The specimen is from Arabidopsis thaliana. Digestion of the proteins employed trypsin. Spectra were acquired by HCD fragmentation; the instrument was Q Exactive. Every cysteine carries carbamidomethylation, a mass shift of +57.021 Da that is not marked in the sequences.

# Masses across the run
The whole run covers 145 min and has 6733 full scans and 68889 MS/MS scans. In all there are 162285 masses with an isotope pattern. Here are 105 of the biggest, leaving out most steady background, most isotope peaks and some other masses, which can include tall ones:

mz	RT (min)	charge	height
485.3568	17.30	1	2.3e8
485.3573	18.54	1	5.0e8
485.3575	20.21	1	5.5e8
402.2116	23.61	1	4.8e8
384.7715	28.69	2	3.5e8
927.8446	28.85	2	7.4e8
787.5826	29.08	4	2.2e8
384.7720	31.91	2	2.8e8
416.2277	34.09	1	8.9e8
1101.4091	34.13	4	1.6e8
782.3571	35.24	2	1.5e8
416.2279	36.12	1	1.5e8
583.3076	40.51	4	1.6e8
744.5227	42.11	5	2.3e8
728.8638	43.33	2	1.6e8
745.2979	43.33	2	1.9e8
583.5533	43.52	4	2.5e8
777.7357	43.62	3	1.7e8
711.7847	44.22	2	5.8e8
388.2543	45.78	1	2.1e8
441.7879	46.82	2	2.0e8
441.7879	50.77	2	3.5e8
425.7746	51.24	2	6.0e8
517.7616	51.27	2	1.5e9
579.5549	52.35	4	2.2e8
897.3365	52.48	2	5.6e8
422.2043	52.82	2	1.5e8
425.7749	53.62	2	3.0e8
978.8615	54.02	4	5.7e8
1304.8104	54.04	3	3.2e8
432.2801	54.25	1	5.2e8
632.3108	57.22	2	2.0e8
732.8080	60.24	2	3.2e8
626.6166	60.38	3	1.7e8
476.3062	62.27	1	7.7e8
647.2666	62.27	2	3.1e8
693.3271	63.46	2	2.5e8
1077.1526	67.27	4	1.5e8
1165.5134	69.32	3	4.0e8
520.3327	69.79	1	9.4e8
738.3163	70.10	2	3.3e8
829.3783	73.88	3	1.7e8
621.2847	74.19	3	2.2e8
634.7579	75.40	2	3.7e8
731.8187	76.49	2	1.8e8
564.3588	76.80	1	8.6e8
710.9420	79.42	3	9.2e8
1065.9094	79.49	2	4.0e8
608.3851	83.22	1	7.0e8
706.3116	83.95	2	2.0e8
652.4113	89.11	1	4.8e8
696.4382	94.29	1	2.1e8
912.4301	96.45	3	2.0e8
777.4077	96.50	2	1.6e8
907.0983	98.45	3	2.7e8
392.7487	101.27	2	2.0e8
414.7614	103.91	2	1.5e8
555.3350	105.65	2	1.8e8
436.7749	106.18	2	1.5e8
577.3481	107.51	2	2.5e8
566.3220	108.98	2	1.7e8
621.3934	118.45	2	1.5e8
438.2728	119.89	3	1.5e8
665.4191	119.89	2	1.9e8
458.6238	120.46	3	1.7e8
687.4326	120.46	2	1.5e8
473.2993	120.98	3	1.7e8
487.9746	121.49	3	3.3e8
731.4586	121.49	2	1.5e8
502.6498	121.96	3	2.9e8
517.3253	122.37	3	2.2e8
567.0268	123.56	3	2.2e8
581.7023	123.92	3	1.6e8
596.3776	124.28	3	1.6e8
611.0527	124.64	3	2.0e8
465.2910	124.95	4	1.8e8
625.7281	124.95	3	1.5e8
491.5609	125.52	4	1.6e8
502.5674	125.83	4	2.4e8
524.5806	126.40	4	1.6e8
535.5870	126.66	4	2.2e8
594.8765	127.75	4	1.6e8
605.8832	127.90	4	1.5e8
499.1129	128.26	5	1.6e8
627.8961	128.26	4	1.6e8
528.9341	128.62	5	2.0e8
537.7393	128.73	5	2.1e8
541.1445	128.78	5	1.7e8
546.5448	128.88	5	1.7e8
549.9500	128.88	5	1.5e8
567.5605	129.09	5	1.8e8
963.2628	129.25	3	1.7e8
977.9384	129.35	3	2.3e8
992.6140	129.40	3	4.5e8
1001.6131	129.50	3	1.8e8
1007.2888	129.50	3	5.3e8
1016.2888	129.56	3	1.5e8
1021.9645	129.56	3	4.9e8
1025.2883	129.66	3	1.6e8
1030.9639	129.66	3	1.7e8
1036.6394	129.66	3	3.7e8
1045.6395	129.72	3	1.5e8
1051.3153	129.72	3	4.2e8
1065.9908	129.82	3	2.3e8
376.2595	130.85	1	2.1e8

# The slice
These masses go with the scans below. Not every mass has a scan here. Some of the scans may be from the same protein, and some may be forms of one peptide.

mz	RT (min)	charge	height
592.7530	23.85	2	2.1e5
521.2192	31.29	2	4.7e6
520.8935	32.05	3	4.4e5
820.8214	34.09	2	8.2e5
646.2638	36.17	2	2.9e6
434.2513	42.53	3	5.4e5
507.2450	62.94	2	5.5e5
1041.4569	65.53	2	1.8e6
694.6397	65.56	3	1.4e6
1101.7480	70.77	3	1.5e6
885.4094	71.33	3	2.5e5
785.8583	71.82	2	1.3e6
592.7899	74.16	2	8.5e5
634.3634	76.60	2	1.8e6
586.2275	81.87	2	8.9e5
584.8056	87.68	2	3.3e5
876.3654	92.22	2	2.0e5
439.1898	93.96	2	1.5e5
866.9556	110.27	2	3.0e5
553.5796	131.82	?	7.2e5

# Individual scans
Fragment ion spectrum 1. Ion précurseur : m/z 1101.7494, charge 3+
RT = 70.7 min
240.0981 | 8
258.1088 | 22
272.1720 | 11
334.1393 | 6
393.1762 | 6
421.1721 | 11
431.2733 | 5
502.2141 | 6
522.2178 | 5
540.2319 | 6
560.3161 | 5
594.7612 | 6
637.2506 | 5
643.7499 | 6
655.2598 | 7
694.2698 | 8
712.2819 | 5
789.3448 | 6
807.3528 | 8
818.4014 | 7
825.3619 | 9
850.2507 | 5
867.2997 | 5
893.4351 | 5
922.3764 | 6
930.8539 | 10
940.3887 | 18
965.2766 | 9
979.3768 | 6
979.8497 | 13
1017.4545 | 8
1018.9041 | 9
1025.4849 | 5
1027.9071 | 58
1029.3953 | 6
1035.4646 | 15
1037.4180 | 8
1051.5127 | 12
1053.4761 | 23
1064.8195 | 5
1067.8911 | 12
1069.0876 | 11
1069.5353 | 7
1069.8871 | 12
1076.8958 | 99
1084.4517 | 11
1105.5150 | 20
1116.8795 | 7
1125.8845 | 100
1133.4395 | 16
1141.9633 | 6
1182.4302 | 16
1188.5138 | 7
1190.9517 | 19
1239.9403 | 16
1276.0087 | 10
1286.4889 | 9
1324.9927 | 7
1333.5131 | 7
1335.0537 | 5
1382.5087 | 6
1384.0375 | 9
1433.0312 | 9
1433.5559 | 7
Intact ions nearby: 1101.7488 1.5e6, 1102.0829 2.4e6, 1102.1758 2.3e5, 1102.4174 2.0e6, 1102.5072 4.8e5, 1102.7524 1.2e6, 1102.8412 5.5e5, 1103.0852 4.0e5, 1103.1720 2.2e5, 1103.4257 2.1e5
Matches:
1. STSYTDGIDLPPS[Phospho]DEEDDGES[Phospho]DEEERQK - very likely, 90%
From: ABC transporter F family member 4 (ABCF4, Q9M1H3)
Fragment matches: 258.1088 b3-H2O | 421.1721 b4-H2O | 431.2733 y3 | 522.2178 b5-H2O | 540.2319 b5 | 560.3161 y4 | 594.7612 y10-H3PO4^2 | 637.2506 b6-H2O | 643.7499 y10^2 | 655.2598 b6 | 694.2698 b7-H2O | 712.2819 b7 | 807.3528 b8-H2O | 818.4014 y6 | 825.3619 b8 | 922.3764 b9-H2O | 940.3887 b9 | 979.8497 y16-H3PO4^2 | 1025.4849 a10 | 1035.4646 b10-H2O | 1053.4761 b10 | 1069.0876 parent-H3PO4^3 | 1076.8958 y18-H3PO4^2 | 1116.8795 y18-H2O^2 | 1125.8845 y18^2 | 1133.4395 y19-H3PO4^2 | 1182.4302 y19^2 | 1188.5138 y10-H3PO4 | 1190.9517 y20-H3PO4^2 | 1239.9403 y20^2 | 1276.0087 y22-H3PO4^2 | 1286.4889 y10 | 1324.9927 y22^2 | 1333.5131 y23-H3PO4^2 | 1382.5087 y23^2 | 1384.0375 y24-H3PO4^2 | 1433.0312 y24^2

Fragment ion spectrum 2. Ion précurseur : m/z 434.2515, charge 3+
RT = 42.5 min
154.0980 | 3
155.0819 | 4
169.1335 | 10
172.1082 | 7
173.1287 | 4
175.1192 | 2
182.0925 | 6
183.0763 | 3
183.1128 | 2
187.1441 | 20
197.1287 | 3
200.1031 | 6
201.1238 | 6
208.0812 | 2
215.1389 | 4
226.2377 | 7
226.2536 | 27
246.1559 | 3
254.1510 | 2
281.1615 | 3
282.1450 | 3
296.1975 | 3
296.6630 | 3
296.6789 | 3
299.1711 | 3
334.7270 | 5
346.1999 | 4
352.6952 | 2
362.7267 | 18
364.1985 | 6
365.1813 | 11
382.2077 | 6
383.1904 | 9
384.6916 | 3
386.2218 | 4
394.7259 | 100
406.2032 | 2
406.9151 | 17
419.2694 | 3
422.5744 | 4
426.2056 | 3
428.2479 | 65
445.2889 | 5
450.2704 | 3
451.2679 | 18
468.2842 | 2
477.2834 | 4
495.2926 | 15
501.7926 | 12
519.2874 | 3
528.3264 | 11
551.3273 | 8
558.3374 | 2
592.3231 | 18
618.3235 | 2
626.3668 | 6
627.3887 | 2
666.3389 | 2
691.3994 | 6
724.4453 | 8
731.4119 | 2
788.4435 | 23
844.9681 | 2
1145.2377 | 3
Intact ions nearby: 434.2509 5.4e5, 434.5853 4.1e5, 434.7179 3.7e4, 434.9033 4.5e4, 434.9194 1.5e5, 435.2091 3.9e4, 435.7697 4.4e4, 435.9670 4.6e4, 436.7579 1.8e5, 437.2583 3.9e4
Matches:
1. QAVTIPVM[Oxidation]AKAR - near certain, 99%
From: Pyridoxal 5'-phosphate synthase subunit PDX1.3 (PDX13, Q8L940)
Fragment matches: 169.1335 PV-CO internal | 172.1082 a2 | 173.1287 VT-CO internal | 175.1192 y1 | 182.0925 b2-H2O | 183.0763 b2-NH3 | 183.1128 VT-H2O internal | 187.1441 TI-CO internal | 197.1287 PV internal | 200.1031 b2 | 201.1238 VT internal | 215.1389 TI internal | 246.1559 y2 | 281.1615 b3-H2O | 282.1450 b3-NH3 | 296.6630 y5^2 | 299.1711 b3 | 346.1999 y6^2 | 362.7267 y7-CH4SO^2 | 382.2077 b4-H2O | 383.1904 b4-NH3 | 394.7259 y7^2 | 419.2694 y8-CH4SO^2 | 428.2479 parent-H2O^3 | 445.2889 y4 | 451.2679 y8^2 | 495.2926 b5-H2O | 501.7926 y9^2 | 528.3264 y5-CH4SO | 551.3273 y10^2 | 592.3231 y5 | 724.4453 y7-CH4SO | 788.4435 y7

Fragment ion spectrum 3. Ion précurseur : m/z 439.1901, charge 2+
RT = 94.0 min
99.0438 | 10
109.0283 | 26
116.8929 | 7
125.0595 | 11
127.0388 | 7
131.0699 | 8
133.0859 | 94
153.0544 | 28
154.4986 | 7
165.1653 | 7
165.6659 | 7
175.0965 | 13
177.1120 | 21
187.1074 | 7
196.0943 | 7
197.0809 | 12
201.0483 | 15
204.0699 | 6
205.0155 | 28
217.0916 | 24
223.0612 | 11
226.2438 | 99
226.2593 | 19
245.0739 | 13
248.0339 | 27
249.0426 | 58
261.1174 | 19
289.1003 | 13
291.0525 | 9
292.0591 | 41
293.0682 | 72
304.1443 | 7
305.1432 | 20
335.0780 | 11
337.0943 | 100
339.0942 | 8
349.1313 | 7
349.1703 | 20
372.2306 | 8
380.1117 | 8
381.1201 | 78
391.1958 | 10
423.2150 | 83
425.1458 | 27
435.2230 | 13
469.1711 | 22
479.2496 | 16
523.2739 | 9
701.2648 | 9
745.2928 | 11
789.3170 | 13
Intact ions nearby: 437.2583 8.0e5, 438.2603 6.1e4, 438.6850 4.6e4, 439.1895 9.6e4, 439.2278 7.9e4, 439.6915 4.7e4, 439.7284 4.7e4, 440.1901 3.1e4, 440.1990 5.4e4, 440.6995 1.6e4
Matches: unknown

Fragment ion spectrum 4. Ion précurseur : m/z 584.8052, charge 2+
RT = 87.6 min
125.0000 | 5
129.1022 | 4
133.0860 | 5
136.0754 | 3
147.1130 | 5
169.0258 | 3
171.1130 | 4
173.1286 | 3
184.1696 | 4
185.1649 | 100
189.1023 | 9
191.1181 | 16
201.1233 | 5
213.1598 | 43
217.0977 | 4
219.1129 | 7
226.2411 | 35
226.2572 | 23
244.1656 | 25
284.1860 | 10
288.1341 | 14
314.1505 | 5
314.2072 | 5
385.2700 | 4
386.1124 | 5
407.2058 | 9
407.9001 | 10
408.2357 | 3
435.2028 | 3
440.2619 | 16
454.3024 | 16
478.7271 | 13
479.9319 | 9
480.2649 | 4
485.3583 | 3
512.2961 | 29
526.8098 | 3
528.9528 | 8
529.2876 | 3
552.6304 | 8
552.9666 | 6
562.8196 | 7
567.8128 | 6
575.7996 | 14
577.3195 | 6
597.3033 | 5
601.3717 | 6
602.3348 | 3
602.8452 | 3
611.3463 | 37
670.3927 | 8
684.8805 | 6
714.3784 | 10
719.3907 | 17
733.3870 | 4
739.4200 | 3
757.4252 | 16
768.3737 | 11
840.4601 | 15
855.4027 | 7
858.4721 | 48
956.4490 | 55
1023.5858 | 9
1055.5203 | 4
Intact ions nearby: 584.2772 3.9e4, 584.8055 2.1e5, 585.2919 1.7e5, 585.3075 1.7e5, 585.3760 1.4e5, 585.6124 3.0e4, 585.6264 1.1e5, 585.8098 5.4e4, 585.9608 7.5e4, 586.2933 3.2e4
Matches:
1. LVTSS[Phospho]FPLPK - very likely, 95%
From: Vitellogenin-like protein (At5g49100, A0A178UH40)
Fragment matches: 129.1022 y1-H2O | 147.1130 y1 | 173.1286 VT-CO internal | 185.1649 a2 | 201.1233 VT internal | 213.1598 b2 | 244.1656 y2 | 314.2072 b3 | 454.3024 y4 | 478.7271 y8^2 | 575.7996 parent-H2O^2 | 601.3717 y5 | 670.3927 y6-H3PO4 | 714.3784 b7-H3PO4 | 757.4252 y7-H3PO4 | 768.3737 y6 | 855.4027 y7 | 858.4721 y8-H3PO4 | 956.4490 y8 | 1055.5203 y9

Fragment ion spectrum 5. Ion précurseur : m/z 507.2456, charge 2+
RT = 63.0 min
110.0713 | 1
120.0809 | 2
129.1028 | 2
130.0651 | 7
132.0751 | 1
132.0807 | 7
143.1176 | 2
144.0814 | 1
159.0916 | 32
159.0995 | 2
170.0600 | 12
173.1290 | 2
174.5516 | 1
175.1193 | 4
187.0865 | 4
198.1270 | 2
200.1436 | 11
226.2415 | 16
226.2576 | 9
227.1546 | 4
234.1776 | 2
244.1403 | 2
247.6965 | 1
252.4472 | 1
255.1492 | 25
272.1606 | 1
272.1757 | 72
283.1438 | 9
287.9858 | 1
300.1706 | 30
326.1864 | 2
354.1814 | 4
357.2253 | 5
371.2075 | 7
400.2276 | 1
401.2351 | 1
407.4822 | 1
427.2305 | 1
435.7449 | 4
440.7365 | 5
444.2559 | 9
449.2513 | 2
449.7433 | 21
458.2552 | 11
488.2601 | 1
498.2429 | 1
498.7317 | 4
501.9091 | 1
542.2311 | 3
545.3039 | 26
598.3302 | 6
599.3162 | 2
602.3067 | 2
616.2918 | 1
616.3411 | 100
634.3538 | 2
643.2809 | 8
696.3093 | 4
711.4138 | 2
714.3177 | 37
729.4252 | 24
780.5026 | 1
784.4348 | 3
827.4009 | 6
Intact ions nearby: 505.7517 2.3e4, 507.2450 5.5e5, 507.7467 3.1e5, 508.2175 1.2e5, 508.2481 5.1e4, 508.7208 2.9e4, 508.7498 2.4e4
Matches:
1. WLATSLS[Phospho]R - near certain, 98%
From: Leucine-rich repeat family protein (At1g15740, Q8H1Q4)
Fragment matches: 159.0916 imm(W) | 175.1193 y1 | 244.1403 y2-H3PO4 | 272.1757 a2 | 300.1706 b2 | 357.2253 y3-H3PO4 | 371.2075 b3 | 444.2559 y4-H3PO4 | 458.2552 parent-H3PO4^2 | 498.2429 parent-H2O^2 | 498.7317 parent-NH3^2 | 542.2311 y4 | 545.3039 y5-H3PO4 | 616.3411 y6-H3PO4 | 643.2809 y5 | 696.3093 y6-H2O | 714.3177 y6 | 729.4252 y7-H3PO4 | 827.4009 y7

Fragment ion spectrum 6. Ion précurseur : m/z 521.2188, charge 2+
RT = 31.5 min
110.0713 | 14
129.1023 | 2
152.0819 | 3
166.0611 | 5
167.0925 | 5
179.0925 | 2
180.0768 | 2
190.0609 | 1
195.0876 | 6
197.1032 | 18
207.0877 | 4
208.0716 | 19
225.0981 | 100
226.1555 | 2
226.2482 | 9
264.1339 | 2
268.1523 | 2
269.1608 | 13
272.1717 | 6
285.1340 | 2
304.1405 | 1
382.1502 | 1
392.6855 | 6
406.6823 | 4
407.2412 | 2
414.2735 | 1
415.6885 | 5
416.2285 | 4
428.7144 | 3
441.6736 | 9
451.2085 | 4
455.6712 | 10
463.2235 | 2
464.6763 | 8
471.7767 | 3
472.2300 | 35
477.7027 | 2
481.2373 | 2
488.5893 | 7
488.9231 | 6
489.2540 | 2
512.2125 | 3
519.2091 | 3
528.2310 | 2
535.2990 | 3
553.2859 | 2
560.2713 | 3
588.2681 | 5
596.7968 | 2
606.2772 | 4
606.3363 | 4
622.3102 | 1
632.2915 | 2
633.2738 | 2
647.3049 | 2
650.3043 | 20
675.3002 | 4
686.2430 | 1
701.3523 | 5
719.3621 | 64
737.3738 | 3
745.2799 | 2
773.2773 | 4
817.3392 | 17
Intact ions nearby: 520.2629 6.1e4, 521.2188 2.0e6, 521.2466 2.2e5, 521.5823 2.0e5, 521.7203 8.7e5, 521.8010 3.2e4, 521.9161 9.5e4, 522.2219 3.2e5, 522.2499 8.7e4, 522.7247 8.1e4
Matches:
1. SHPS[Phospho]HFHL - toss-up, 50%
2. SHPS[Phospho]HFHI - toss-up, 50%
The sequence fits with Ile and with Leu.
From: Tetraspanin-3 (TET3, Q9M1E7)
Fragment matches, taking the likeliest candidate: 110.0713 imm(H) | 197.1032 a2 | 207.0877 b2-H2O | 225.0981 b2 | 269.1608 y2 | 285.1340 HF internal | 304.1405 b3-H2O | 406.6823 b7-H3PO4^2 | 416.2285 y3 | 428.7144 y7-H3PO4^2 | 455.6712 b7^2 | 472.2300 parent-H3PO4^2 | 477.7027 y7^2 | 512.2125 parent-H2O^2 | 528.2310 b5-H3PO4 | 553.2859 y4 | 622.3102 y5-H3PO4 | 675.3002 b6-H3PO4 | 686.2430 PS[Phospho]HFH internal | 719.3621 y6-H3PO4 | 745.2799 a6 | 773.2773 b6 | 817.3392 y6

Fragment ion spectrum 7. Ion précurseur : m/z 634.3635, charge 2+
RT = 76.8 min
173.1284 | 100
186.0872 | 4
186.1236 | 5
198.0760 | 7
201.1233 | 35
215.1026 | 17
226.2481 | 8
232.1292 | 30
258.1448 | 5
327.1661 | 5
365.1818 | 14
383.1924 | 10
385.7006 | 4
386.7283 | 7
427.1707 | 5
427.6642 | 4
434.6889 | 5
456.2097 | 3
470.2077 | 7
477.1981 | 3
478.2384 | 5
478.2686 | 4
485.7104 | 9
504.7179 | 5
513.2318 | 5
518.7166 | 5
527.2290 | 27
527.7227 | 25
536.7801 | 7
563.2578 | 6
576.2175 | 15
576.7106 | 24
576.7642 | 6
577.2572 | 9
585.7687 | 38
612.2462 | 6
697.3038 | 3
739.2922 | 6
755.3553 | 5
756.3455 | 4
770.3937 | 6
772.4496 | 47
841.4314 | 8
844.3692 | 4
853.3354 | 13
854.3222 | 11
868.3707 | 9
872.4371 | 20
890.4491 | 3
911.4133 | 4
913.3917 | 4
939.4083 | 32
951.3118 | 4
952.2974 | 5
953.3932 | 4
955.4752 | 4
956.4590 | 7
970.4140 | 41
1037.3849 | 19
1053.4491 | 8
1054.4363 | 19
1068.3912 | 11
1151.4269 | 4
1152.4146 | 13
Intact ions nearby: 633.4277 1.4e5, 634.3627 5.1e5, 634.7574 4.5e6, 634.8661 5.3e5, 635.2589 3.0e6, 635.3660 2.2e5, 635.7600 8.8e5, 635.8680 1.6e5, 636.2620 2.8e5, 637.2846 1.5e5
Matches:
1. [Gln->pyro-Glu]-QAVTIPVMAKAR - toss-up, 60%
From: Pyridoxal 5'-phosphate synthase subunit PDX1.3 (PDX13, Q8L940), if the peptide is right
Fragment matches: 365.1818 b4-H2O | 383.1924 b4 | 386.7283 y7^2 | 478.2686 b5-H2O | 772.4496 y7

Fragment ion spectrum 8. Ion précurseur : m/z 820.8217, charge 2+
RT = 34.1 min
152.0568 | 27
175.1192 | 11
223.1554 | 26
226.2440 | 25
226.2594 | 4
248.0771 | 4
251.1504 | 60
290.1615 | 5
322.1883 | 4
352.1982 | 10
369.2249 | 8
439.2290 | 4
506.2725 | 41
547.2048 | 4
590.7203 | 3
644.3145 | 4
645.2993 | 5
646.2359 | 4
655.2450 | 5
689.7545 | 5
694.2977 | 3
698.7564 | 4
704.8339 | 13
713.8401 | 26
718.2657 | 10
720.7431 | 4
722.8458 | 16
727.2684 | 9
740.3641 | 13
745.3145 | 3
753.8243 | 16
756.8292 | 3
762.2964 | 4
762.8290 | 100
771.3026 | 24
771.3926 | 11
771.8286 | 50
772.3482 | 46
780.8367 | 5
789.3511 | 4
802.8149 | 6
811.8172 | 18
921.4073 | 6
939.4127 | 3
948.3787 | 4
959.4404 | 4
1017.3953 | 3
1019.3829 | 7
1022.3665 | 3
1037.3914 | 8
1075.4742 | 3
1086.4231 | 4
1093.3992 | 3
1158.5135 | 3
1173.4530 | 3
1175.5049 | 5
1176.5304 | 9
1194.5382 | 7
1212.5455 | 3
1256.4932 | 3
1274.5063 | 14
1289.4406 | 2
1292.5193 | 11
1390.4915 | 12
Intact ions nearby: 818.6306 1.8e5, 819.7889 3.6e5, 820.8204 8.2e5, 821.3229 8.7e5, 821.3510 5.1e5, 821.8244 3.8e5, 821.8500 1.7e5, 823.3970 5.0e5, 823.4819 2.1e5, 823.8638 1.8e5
Matches:
1. HLTSSS[Phospho]TSSS[Phospho]PSFR - toss-up, 40%
2. HLTSS[Phospho]STSSS[Phospho]PSFR - long shot, 20%
3. HLTSSSTS[Phospho]SS[Phospho]PSFR - long shot, 5%
The peaks do not settle the modification site.
From: Vitellogenin-like protein (At5g49100, A0A178UH40), if the peptide is right
Fragment matches, taking the likeliest candidate: 175.1192 y1 | 223.1554 a2 | 251.1504 b2 | 322.1883 y2 | 352.1982 b3 | 439.2290 b4 | 506.2725 y4 | 771.8286 parent-H3PO4^2 | 811.8172 parent-H2O^2 | 948.3787 y8 | 1017.3953 y9-H3PO4 | 1037.3914 b10-H3PO4 | 1289.4406 y11 | 1292.5193 y12-H3PO4 | 1390.4915 y12

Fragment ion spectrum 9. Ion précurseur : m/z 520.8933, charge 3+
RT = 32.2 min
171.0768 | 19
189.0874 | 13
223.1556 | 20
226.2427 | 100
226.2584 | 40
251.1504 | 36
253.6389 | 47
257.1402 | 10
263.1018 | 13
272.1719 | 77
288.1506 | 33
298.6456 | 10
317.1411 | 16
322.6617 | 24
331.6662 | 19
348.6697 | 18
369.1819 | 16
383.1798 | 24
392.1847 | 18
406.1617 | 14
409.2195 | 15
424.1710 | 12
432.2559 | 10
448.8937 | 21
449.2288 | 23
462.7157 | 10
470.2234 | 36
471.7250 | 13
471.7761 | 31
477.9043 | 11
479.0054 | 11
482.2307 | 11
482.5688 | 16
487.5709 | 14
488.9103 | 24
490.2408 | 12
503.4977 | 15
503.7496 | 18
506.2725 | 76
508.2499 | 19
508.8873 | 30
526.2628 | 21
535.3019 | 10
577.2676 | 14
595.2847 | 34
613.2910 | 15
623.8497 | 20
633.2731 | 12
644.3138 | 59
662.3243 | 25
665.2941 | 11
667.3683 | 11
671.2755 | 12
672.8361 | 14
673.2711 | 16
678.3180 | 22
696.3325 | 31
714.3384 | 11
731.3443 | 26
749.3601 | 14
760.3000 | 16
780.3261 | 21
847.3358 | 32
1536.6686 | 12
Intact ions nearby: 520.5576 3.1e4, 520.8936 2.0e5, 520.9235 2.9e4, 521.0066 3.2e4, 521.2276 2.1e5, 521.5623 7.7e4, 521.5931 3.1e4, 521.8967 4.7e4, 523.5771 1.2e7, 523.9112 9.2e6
Matches:
1. HLTSSSTSSS[Phospho]PSFR - near certain, 98%
From: Vitellogenin-like protein (At5g49100, A0A178UH40)
Fragment matches: 223.1556 a2 | 251.1504 b2 | 253.6389 y4^2 | 288.1506 y5-H3PO4^2 | 331.6662 y6-H3PO4^2 | 348.6697 b7-H2O^2 | 392.1847 b8-H2O^2 | 409.2195 y3 | 424.1710 y7^2 | 506.2725 y4 | 508.2499 b5-H2O | 526.2628 b5 | 595.2847 b6-H2O | 613.2910 b6 | 662.3243 y6-H3PO4 | 673.2711 y5 | 696.3325 b7-H2O | 714.3384 b7 | 749.3601 y7-H3PO4 | 760.3000 y6 | 847.3358 y7

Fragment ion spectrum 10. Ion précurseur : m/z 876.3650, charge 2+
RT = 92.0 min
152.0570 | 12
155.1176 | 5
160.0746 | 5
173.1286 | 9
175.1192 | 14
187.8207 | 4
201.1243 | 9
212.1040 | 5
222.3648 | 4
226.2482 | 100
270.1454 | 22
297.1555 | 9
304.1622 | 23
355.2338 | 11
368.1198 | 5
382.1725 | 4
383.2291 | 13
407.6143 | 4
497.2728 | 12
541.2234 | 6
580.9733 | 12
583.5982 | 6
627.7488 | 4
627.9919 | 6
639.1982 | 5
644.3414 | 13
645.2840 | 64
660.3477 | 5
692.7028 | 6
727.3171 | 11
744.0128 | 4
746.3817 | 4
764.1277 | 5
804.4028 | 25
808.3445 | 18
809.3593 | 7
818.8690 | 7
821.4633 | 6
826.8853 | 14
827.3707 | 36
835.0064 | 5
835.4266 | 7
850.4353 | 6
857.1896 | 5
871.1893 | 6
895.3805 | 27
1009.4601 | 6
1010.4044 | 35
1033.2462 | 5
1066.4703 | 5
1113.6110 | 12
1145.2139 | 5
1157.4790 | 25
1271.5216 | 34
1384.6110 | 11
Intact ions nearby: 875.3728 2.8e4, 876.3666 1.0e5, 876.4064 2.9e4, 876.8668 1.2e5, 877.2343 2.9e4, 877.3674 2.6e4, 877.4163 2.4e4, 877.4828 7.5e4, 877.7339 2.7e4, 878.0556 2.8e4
Matches:
1. SLS[Phospho]LNFDSYPEDER - very likely, 95%
From: CDT1-like protein a, chloroplastic (CDT1A, Q9SJW9)
Fragment matches: 173.1286 a2 | 175.1192 y1 | 201.1243 b2 | 270.1454 b3-H3PO4 | 304.1622 y2 | 368.1198 b3 | 383.2291 b4-H3PO4 | 497.2728 b5-H3PO4 | 627.7488 y10-NH3^2 | 644.3414 b6-H3PO4 | 645.2840 y5 | 727.3171 y12-H3PO4^2 | 808.3445 y6 | 827.3707 parent-H3PO4^2 | 895.3805 y7 | 1009.4601 b9-H3PO4 | 1010.4044 y8 | 1157.4790 y9 | 1271.5216 y10 | 1384.6110 y11

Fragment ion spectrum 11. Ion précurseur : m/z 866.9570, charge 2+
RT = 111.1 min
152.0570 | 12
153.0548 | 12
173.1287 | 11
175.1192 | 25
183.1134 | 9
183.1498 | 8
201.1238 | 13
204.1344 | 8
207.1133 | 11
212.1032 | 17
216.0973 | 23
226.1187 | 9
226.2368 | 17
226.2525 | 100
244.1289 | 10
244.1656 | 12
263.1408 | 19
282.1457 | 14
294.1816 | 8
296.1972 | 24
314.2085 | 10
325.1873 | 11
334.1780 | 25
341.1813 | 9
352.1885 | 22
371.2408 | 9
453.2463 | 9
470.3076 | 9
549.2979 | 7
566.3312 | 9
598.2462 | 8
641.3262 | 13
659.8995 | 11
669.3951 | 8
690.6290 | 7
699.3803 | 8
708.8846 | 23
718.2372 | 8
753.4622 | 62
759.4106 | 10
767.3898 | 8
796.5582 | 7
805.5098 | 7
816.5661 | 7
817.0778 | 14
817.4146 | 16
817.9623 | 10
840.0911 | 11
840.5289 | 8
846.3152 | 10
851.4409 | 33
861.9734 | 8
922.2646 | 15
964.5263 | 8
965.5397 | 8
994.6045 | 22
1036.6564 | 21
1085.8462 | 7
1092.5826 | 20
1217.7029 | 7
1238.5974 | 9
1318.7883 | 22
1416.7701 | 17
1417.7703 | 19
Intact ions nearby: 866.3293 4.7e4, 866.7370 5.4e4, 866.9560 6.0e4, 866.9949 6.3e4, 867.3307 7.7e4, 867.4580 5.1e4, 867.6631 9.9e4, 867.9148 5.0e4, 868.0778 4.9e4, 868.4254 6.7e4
Matches:
1. NTTPNLGAIPSLLS[Phospho]VR - toss-up, 55%
2. NTTPNLGAIPS[Phospho]LLSVR - long shot, 35%
The peaks do not settle the modification site.
From: Vitellogenin-like protein (At5g49100, A0A178UH40)
Fragment matches, taking the likeliest candidate: 175.1192 y1 | 216.0973 b2 | 296.1972 SLL-H2O internal | 314.2085 SLL internal | 325.1873 PNL internal | 453.2463 PNLGA internal | 566.3312 PNLGAI internal | 641.3262 b6 | 659.8995 y13-H3PO4^2 | 708.8846 y13^2 | 753.4622 y7-H3PO4 | 759.4106 y14^2 | 817.9623 parent-H3PO4^2 | 851.4409 y7 | 964.5263 y8 | 994.6045 y10-H3PO4 | 1092.5826 y10 | 1318.7883 y13-H3PO4 | 1416.7701 y13 | 1417.7703 y13 M+1

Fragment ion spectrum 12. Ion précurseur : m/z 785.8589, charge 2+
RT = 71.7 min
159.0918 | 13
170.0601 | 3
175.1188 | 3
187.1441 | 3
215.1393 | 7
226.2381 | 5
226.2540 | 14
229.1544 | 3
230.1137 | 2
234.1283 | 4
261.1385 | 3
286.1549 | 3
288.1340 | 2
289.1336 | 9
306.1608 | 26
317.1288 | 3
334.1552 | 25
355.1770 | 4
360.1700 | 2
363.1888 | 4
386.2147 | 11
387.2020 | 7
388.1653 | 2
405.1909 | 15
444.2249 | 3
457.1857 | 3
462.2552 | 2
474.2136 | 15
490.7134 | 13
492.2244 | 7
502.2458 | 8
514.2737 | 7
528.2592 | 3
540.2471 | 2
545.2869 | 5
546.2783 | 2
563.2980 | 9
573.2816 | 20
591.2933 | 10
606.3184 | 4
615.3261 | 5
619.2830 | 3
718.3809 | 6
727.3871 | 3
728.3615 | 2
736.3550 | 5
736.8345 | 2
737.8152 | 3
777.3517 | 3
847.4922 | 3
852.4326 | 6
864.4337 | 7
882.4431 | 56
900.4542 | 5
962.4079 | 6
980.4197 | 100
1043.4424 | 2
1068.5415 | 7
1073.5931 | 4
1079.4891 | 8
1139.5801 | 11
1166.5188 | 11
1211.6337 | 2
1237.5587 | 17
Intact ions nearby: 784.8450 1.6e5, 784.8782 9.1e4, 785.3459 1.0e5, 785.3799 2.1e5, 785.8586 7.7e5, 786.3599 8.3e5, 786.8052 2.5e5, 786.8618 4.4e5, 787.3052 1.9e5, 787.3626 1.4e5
Matches:
1. WFASVPTS[Phospho]TQPNR - likely, 80%
2. WFASVPT[Phospho]STQPNR - long shot, 15%
The peaks do not settle the modification site.
From: Non-specific phospholipase C1 (NPC1, Q8L7Y9)
Fragment matches, taking the likeliest candidate: 159.0918 imm(W) | 175.1188 y1 | 230.1137 TQ internal | 306.1608 a2 | 334.1552 b2 | 386.2147 y3 | 405.1909 b3 | 474.2136 b4-H2O | 490.7134 y8^2 | 492.2244 b4 | 514.2737 y4 | 540.2471 y9^2 | 563.2980 a5 | 573.2816 b5-H2O | 591.2933 b5 | 615.3261 y5 | 619.2830 y11^2 | 882.4431 y8-H3PO4 | 962.4079 y8-H2O | 980.4197 y8 | 1068.5415 y10-H3PO4 | 1079.4891 y9 | 1139.5801 y11-H3PO4 | 1166.5188 y10 | 1237.5587 y11

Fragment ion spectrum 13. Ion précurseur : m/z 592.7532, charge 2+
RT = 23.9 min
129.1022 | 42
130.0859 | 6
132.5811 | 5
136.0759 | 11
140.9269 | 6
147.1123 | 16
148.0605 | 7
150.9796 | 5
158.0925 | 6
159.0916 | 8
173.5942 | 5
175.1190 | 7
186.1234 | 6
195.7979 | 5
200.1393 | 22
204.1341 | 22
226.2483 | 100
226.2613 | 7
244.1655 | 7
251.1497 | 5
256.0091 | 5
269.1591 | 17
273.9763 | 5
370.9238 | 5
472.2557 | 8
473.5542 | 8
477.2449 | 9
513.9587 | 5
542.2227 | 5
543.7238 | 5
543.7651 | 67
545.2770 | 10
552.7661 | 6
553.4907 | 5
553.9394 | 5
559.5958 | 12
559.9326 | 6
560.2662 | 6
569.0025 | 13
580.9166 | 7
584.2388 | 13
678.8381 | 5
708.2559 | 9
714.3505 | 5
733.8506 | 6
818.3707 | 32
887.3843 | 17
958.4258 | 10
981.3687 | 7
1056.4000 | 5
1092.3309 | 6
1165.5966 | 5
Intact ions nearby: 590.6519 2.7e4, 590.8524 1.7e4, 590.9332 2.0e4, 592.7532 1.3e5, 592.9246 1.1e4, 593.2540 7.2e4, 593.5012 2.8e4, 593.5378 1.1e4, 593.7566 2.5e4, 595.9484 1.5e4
Matches:
1. KAS[Phospho]PEDSWGK - near certain, 99%
From: Uncharacterized protein (AN1_LOCUS26993, A0A654GF07)
Fragment matches: 129.1022 y1-H2O | 130.0859 y1-NH3 | 147.1123 y1 | 159.0916 imm(W) | 186.1234 y2-H2O | 200.1393 b2 | 204.1341 y2 | 269.1591 b3-H3PO4 | 477.2449 y4 | 543.7651 parent-H3PO4^2 | 584.2388 parent-NH3^2 | 708.2559 b6 | 818.3707 y7 | 887.3843 y8-H3PO4 | 958.4258 y9-H3PO4 | 981.3687 b8 | 1056.4000 y9

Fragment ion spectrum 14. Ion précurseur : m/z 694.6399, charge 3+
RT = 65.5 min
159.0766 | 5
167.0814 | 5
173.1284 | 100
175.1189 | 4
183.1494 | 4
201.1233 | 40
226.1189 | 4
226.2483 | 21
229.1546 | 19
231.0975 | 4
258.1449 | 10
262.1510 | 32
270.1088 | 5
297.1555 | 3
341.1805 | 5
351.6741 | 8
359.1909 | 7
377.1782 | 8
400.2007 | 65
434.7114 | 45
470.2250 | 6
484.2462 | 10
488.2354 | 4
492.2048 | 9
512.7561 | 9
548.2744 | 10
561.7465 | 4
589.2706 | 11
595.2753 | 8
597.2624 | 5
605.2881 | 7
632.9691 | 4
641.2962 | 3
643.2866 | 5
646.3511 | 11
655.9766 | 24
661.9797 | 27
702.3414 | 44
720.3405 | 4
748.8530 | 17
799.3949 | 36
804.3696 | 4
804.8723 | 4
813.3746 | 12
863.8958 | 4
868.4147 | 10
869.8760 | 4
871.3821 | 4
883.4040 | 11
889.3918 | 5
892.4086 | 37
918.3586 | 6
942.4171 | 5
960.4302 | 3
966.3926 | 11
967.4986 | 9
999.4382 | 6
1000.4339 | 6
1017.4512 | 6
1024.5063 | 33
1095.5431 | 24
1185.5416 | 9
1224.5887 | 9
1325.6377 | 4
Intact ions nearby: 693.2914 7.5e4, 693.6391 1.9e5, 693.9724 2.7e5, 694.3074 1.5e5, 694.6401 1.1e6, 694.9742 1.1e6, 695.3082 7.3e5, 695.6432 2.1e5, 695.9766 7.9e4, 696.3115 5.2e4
Matches:
1. SLGTEGNTEAGVS[Phospho]PPLDDSR - near certain, 99%
From: Histone-lysine N-methyltransferase SUVR5 (SUVR5, O64827)
Fragment matches: 159.0766 GT internal | 173.1284 a2 | 175.1189 y1 | 201.1233 b2 | 231.0975 TE internal | 258.1449 b3 | 262.1510 y2 | 341.1805 b4-H2O | 351.6741 y6^2 | 359.1909 b4 | 377.1782 y3 | 400.2007 y7^2 | 434.7114 y8-H3PO4^2 | 470.2250 b5-H2O | 484.2462 y9-H3PO4^2 | 488.2354 b5 | 492.2048 y4 | 512.7561 y10-H3PO4^2 | 548.2744 y11-H3PO4^2 | 561.7465 y10^2 | 597.2624 y11^2 | 605.2881 y5 | 661.9797 parent-H3PO4^3 | 702.3414 y6 | 720.3405 y14-H3PO4^2 | 748.8530 y15-H3PO4^2 | 799.3949 y7 | 813.3746 y16-H3PO4^2 | 863.8958 y17-H3PO4^2 | 868.4147 y8-H3PO4 | 871.3821 b9-H2O | 889.3918 b9 | 892.4086 y18-H3PO4^2 | 942.4171 b10-H2O | 960.4302 b10 | 966.3926 y8 | 999.4382 b11-H2O | 1000.4339 b11-H2O M+1 | 1017.4512 b11 | 1024.5063 y10-H3PO4 | 1095.5431 y11-H3PO4 | 1185.5416 b13-H3PO4 | 1224.5887 y12-H3PO4 | 1325.6377 y13-H3PO4

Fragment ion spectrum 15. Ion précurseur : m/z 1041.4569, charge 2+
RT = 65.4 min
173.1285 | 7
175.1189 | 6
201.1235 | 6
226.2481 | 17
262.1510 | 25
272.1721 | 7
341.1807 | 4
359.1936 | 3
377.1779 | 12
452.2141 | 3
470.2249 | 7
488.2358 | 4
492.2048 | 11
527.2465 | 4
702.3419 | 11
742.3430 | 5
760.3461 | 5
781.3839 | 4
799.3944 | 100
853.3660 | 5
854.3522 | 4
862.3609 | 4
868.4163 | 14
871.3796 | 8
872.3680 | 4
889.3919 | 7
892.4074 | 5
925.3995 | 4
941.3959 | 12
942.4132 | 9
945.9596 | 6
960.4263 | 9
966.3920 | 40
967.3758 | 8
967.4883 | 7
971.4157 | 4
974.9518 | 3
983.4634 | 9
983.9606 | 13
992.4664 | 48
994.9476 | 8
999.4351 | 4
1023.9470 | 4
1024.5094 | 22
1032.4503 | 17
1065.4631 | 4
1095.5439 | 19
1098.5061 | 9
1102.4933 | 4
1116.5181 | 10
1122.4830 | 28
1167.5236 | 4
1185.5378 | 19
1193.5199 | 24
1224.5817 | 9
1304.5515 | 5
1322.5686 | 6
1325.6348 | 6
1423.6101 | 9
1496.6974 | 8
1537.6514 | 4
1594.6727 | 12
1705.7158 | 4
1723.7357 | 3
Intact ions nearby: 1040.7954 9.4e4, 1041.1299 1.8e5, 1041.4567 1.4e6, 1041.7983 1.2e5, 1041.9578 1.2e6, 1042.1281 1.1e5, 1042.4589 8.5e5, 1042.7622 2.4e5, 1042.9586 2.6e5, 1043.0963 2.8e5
Same neutral mass as scan 14, at another charge and at about the same time. Recurring here: that scan's b10, y1, y2, y3, y4, y6, y7 and y8.
Matches:
1. SLGTEGNTEAGVS[Phospho]PPLDDSR - near certain, 99%
From: Histone-lysine N-methyltransferase SUVR5 (SUVR5, O64827)
Fragment matches: 173.1285 a2 | 175.1189 y1 | 201.1235 b2 | 262.1510 y2 | 341.1807 b4-H2O | 359.1936 b4 | 377.1779 y3 | 470.2249 b5-H2O | 488.2358 b5 | 492.2048 y4 | 527.2465 b6-H2O | 702.3419 y6 | 742.3430 b8-H2O | 760.3461 b8 | 781.3839 y7-H2O | 799.3944 y7 | 862.3609 y16^2 | 868.4163 y8-H3PO4 | 871.3796 b9-H2O | 872.3680 b9-NH3 | 889.3919 b9 | 892.4074 y18-H3PO4^2 | 941.3959 y18^2 | 942.4132 b10-H2O | 960.4263 b10 | 966.3920 y8 | 967.4883 y9-H3PO4 | 992.4664 parent-H3PO4^2 | 999.4351 b11-H2O | 1024.5094 y10-H3PO4 | 1032.4503 parent-H2O^2 | 1065.4631 y9 | 1095.5439 y11-H3PO4 | 1098.5061 b12-H2O | 1116.5181 b12 | 1122.4830 y10 | 1185.5378 b13-H3PO4 | 1193.5199 y11 | 1224.5817 y12-H3PO4 | 1304.5515 y12-H2O | 1322.5686 y12 | 1325.6348 y13-H3PO4 | 1423.6101 y13 | 1496.6974 y15-H3PO4 | 1537.6514 y14 | 1594.6727 y15

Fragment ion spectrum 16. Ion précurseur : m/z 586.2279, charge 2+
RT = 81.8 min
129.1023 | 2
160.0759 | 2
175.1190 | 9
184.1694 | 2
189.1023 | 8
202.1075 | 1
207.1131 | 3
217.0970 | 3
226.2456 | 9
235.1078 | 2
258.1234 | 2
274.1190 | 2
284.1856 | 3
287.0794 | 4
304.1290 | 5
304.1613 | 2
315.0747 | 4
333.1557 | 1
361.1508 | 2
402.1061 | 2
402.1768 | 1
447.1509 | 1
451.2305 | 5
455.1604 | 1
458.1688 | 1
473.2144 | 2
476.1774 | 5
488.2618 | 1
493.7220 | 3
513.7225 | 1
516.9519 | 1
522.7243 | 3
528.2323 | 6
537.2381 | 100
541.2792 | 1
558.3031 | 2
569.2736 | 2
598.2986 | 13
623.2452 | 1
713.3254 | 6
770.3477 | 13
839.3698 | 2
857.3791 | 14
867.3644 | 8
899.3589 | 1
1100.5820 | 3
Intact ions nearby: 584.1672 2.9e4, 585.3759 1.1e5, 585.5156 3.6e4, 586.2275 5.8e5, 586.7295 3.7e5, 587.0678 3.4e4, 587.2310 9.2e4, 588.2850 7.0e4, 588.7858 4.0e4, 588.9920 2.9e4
Matches:
1. S[Phospho]FSGDFFER - near certain, 98%
From: Vitellogenin-like protein (At5g49100, A0A178UH40)
Fragment matches: 175.1190 y1 | 207.1131 FS-CO internal | 217.0970 b2-H3PO4 | 235.1078 FS internal | 287.0794 a2 | 304.1290 b3-H3PO4 | 304.1613 y2 | 315.0747 b2 | 361.1508 b4-H3PO4 | 402.1061 b3 | 451.2305 y3 | 476.1774 b5-H3PO4 | 493.7220 y8-H2O^2 | 537.2381 parent-H3PO4^2 | 598.2986 y4 | 623.2452 b6-H3PO4 | 713.3254 y5 | 770.3477 y6 | 839.3698 y7-H2O | 857.3791 y7 | 899.3589 b8-H3PO4

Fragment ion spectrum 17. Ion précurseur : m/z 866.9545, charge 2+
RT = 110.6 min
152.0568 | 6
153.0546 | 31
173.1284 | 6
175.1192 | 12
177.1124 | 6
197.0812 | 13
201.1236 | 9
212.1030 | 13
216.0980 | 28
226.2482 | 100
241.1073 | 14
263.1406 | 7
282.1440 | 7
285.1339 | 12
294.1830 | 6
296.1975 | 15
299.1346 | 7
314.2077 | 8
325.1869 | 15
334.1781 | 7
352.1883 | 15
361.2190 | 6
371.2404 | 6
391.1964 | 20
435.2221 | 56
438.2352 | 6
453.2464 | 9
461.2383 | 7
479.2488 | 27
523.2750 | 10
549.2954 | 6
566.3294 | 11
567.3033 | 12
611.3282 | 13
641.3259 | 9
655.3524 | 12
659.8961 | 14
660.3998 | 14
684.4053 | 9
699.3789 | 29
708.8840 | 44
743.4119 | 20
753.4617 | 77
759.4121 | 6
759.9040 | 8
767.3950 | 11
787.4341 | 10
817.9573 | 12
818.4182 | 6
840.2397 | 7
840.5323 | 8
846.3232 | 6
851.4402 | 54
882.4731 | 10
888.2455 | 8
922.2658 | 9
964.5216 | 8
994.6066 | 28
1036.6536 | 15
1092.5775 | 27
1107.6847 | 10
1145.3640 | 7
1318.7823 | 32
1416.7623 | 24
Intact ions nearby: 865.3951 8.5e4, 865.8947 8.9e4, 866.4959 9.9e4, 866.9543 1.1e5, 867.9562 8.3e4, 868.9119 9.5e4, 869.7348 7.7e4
Matches:
1. NTTPNLGAIPS[Phospho]LLSVR - very likely, 85%
2. NTTPNLGAIPSLLS[Phospho]VR - long shot, 10%
The peaks do not settle the modification site.
From: Vitellogenin-like protein (At5g49100, A0A178UH40)
Fragment matches, taking the likeliest candidate: 175.1192 y1 | 216.0980 b2 | 296.1975 LLS-H2O internal | 299.1346 b3-H2O | 314.2077 LLS internal | 325.1869 PNL internal | 361.2190 y3 | 453.2464 PNLGA internal | 566.3294 PNLGAI internal | 641.3259 b6 | 659.8961 y13-H3PO4^2 | 660.3998 y13-H3PO4^2 M+1 | 708.8840 y13^2 | 753.4617 y7-H3PO4 | 759.4121 y14^2 | 851.4402 y7 | 882.4731 b9 | 964.5216 y8 | 994.6066 y10-H3PO4 | 1092.5775 y10 | 1107.6847 y11-H3PO4 | 1318.7823 y13-H3PO4 | 1416.7623 y13

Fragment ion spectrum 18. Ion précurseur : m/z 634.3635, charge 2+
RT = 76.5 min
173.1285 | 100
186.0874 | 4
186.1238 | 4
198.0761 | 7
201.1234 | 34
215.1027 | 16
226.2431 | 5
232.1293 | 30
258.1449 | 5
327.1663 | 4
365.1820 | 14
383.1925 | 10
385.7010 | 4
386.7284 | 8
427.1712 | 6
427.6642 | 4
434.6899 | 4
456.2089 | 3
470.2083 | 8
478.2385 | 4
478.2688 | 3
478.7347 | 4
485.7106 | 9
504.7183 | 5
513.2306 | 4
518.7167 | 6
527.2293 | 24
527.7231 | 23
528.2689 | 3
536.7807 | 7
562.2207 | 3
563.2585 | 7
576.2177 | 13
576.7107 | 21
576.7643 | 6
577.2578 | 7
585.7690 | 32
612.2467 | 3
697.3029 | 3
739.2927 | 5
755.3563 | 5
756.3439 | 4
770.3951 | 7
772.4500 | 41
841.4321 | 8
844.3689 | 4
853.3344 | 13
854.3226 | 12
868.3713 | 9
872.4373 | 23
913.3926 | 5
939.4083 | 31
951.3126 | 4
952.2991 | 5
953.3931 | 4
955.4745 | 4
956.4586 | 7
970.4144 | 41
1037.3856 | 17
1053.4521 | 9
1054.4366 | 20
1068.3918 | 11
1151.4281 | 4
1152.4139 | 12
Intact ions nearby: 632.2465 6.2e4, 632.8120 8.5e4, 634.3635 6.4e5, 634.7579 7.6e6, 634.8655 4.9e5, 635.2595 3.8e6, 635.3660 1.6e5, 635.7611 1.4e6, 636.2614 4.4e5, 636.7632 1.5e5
Matches:
1. [Gln->pyro-Glu]-QAVTIPVMAKAR - toss-up, 60%
From: Pyridoxal 5'-phosphate synthase subunit PDX1.3 (PDX13, Q8L940), if the peptide is right
Fragment matches: 365.1820 b4-H2O | 383.1925 b4 | 386.7284 y7^2 | 478.2688 b5-H2O | 772.4500 y7

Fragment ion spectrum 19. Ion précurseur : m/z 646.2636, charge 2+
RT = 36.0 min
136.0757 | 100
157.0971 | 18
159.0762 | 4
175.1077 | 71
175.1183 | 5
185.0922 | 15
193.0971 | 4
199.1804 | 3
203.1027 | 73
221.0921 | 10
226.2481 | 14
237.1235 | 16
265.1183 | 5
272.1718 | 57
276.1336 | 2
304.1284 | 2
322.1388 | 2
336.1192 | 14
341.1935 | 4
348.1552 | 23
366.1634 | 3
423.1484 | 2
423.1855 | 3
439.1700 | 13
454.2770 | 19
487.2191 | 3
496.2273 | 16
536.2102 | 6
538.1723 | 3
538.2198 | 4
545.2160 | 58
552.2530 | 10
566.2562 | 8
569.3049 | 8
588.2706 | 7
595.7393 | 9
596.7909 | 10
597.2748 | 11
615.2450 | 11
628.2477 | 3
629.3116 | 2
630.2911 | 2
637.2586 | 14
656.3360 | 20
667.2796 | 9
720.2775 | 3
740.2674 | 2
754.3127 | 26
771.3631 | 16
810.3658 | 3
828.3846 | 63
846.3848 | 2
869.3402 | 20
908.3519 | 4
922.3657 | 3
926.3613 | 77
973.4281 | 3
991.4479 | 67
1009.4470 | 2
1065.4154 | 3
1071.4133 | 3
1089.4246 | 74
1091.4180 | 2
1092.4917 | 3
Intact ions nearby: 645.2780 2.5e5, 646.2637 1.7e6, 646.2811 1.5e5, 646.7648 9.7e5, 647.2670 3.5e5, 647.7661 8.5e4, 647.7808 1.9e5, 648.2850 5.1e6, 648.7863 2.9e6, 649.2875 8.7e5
Matches:
1. TTYGDSDLS[Phospho]PR - near certain, 99%
From: Vitellogenin-like protein (At5g49100, A0A178UH40)
Fragment matches: 136.0757 imm(Y) | 175.1077 a2 | 175.1183 y1 | 185.0922 b2-H2O | 193.0971 YG-CO internal | 203.1027 b2 | 221.0921 YG internal | 237.1235 TY-CO internal | 265.1183 TY internal | 272.1718 y2 | 304.1284 TYG-H2O internal | 322.1388 TYG internal | 336.1192 YGD internal | 341.1935 y3-H3PO4 | 348.1552 b3-H2O | 366.1634 b3 | 423.1484 YGDS internal | 423.1855 b4 | 439.1700 y3 | 454.2770 y4-H3PO4 | 496.2273 y9-H3PO4^2 | 536.2102 y9-H2O^2 | 538.2198 b5 | 545.2160 y9^2 | 552.2530 y4 | 569.3049 y5-H3PO4 | 595.7393 y10^2 | 597.2748 parent-H3PO4^2 | 637.2586 parent-H2O^2 | 656.3360 y6-H3PO4 | 667.2796 y5 | 740.2674 b7 | 754.3127 y6 | 771.3631 y7-H3PO4 | 828.3846 y8-H3PO4 | 869.3402 y7 | 908.3519 y8-H2O | 926.3613 y8 | 991.4479 y9-H3PO4 | 1071.4133 y9-H2O | 1089.4246 y9 | 1092.4917 y10-H3PO4

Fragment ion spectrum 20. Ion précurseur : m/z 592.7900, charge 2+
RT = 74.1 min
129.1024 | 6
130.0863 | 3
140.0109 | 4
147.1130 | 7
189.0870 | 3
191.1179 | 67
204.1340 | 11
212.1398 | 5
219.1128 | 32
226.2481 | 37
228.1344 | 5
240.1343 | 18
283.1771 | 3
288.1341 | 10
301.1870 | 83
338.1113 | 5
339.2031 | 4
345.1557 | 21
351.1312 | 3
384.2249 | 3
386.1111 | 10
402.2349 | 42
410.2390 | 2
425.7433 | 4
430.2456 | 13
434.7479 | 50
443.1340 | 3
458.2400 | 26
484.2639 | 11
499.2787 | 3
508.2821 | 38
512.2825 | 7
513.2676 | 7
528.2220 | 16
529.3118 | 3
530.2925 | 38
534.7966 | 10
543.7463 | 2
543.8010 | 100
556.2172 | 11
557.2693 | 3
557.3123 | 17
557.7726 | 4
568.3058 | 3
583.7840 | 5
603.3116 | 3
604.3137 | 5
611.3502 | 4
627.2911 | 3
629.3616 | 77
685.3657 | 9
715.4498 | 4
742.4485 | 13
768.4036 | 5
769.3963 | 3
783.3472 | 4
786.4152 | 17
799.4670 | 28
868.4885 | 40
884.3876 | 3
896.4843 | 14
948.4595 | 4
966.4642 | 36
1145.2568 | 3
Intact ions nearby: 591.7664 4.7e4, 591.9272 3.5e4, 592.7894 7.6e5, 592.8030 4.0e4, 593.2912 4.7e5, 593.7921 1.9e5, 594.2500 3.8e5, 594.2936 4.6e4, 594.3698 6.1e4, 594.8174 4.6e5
Matches:
1. AFS[Phospho]GLVQTPGK - near certain, 99%
From: Phosphate transporter PHO1 homolog 2 (PHO1-H2, Q6R8G8)
Fragment matches: 129.1024 y1-H2O | 130.0863 y1-NH3 | 147.1130 y1 | 191.1179 a2 | 204.1340 y2 | 219.1128 b2 | 228.1344 VQ internal | 283.1771 y3-H2O | 288.1341 b3-H3PO4 | 301.1870 y3 | 338.1113 S[Phospho]GL internal | 345.1557 b4-H3PO4 | 384.2249 y4-H2O | 386.1111 b3 | 402.2349 y4 | 434.7479 y9-H3PO4^2 | 443.1340 b4 | 458.2400 b5-H3PO4 | 508.2821 y10-H3PO4^2 | 512.2825 y5-H2O | 513.2676 y5-NH3 | 528.2220 a5 | 530.2925 y5 | 543.8010 parent-H3PO4^2 | 556.2172 b5 | 557.2693 y10^2 | 557.3123 b6-H3PO4 | 557.7726 y10^2 M+1 | 583.7840 parent-H2O^2 | 611.3502 y6-H2O | 629.3616 y6 | 685.3657 b7-H3PO4 | 742.4485 y7 | 783.3472 b7 | 786.4152 b8-H3PO4 | 799.4670 y8 | 868.4885 y9-H3PO4 | 884.3876 b8 | 948.4595 y9-H2O | 966.4642 y9

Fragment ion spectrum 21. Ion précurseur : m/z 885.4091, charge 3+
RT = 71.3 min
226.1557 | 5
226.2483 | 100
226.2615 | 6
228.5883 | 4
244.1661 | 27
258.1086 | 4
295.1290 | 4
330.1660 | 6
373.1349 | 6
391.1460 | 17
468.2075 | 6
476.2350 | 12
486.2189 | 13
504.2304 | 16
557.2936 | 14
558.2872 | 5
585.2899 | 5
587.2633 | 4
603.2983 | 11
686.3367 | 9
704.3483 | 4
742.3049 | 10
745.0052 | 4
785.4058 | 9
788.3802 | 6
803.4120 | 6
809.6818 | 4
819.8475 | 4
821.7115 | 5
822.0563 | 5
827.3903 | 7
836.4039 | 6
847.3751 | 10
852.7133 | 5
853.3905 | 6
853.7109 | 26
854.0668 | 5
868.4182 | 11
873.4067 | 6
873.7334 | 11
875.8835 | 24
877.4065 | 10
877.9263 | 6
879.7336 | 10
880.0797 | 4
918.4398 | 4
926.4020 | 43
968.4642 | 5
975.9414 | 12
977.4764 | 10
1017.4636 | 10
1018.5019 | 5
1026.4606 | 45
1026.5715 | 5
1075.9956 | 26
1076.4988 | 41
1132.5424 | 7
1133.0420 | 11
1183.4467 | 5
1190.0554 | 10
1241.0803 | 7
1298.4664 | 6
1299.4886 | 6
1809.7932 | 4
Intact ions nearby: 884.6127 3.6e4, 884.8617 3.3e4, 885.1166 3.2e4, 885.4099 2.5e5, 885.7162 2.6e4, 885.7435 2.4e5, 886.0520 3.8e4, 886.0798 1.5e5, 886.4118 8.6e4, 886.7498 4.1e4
Matches:
1. SSTDLVTVTGPIGKN[Deamidated]GEGES[Phospho]SPSEPK - very likely, 90%
From: Histone-lysine N-methyltransferase SUVR5 (SUVR5, O64827)
Fragment matches: 226.1557 y2-H2O | 244.1661 y2 | 258.1086 b3-H2O | 330.1660 TDL internal | 373.1349 b4-H2O | 391.1460 b4 | 476.2350 a5 | 486.2189 b5-H2O | 504.2304 b5 | 557.2936 y5 | 585.2899 b6-H2O | 603.2983 b6 | 686.3367 b7-H2O | 704.3483 b7 | 742.3049 y14^2 | 785.4058 b8-H2O | 803.4120 b8 | 827.3903 y24^3 | 847.3751 y16^2 | 875.8835 y17^2 | 877.4065 y18-H3PO4^2 | 879.7336 parent-NH3^3 | 926.4020 y18^2 | 975.9414 y19^2 | 977.4764 y20-H3PO4^2 | 1017.4636 y20-H2O^2 | 1026.4606 y20^2 | 1075.9956 y21^2 | 1076.4988 y21^2 M+1 | 1132.5424 y22^2 | 1133.0420 y22^2 M+1 | 1183.4467 y11 | 1190.0554 y23^2 | 1298.4664 y12

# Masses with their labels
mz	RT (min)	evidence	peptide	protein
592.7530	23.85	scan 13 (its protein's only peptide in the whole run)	KAS[Phospho]PEDSWGK	Uncharacterized protein (A0A654GF07) (rests on one peptide)
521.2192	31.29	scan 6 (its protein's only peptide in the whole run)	SHPS[Phospho]HFHL (I or L uncertain)	TET3 (rests on one peptide)
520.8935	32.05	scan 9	HLTSSSTSSS[Phospho]PSFR	Vitellogenin-like protein (A0A178UH40)
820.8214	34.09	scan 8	HLTSSS[Phospho]TSSS[Phospho]PSFR (only a guess)	Vitellogenin-like protein (A0A178UH40), if the peptide is right
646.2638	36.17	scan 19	TTYGDSDLS[Phospho]PR	Vitellogenin-like protein (A0A178UH40)
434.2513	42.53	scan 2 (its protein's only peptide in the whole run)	QAVTIPVM[Oxidation]AKAR	PDX13 (rests on one peptide)
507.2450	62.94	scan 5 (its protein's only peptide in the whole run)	WLATSLS[Phospho]R	Leucine-rich repeat family protein (Q8H1Q4) (rests on one peptide)
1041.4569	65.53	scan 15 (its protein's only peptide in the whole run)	SLGTEGNTEAGVS[Phospho]PPLDDSR	SUVR5 (rests on one peptide)
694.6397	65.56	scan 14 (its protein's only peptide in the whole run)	SLGTEGNTEAGVS[Phospho]PPLDDSR	SUVR5 (rests on one peptide)
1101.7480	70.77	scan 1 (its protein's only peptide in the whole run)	STSYTDGIDLPPS[Phospho]DEEDDGES[Phospho]DEEERQK	ABCF4 (rests on one peptide)
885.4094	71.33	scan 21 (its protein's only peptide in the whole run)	SSTDLVTVTGPIGKN[Deamidated]GEGES[Phospho]SPSEPK	SUVR5 (rests on one peptide)
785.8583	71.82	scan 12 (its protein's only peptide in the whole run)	WFASVPTS[Phospho]TQPNR (site uncertain)	NPC1 (rests on one peptide)
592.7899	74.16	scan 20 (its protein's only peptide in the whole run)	AFS[Phospho]GLVQTPGK	PHO1-H2 (rests on one peptide)
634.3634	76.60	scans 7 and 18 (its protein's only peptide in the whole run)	[Gln->pyro-Glu]-QAVTIPVMAKAR (uncertain)	PDX13, if the peptide is right (rests on one peptide)
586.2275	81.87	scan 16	S[Phospho]FSGDFFER	Vitellogenin-like protein (A0A178UH40)
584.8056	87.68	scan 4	LVTSS[Phospho]FPLPK	Vitellogenin-like protein (A0A178UH40)
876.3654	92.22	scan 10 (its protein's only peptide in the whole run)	SLS[Phospho]LNFDSYPEDER	CDT1A (rests on one peptide)
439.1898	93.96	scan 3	no label	-
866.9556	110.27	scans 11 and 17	NTTPNLGAIPS[Phospho]LLSVR (site uncertain)	Vitellogenin-like protein (A0A178UH40)
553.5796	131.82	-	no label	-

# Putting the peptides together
- Scans 4, 9, 11, 16, 17 and 19: 5 peptides of Vitellogenin-like protein (At5g49100, A0A178UH40). These scans cover residues 39-62, 133-143, 250-258 and 380-395 of its 396 residues. Scan 8 may belong here too.
- Scans 14, 15 and 21: 2 peptides of Histone-lysine N-methyltransferase SUVR5 (SUVR5, O64827). These scans cover residues 37-62 and 922-941 of its 1382 residues.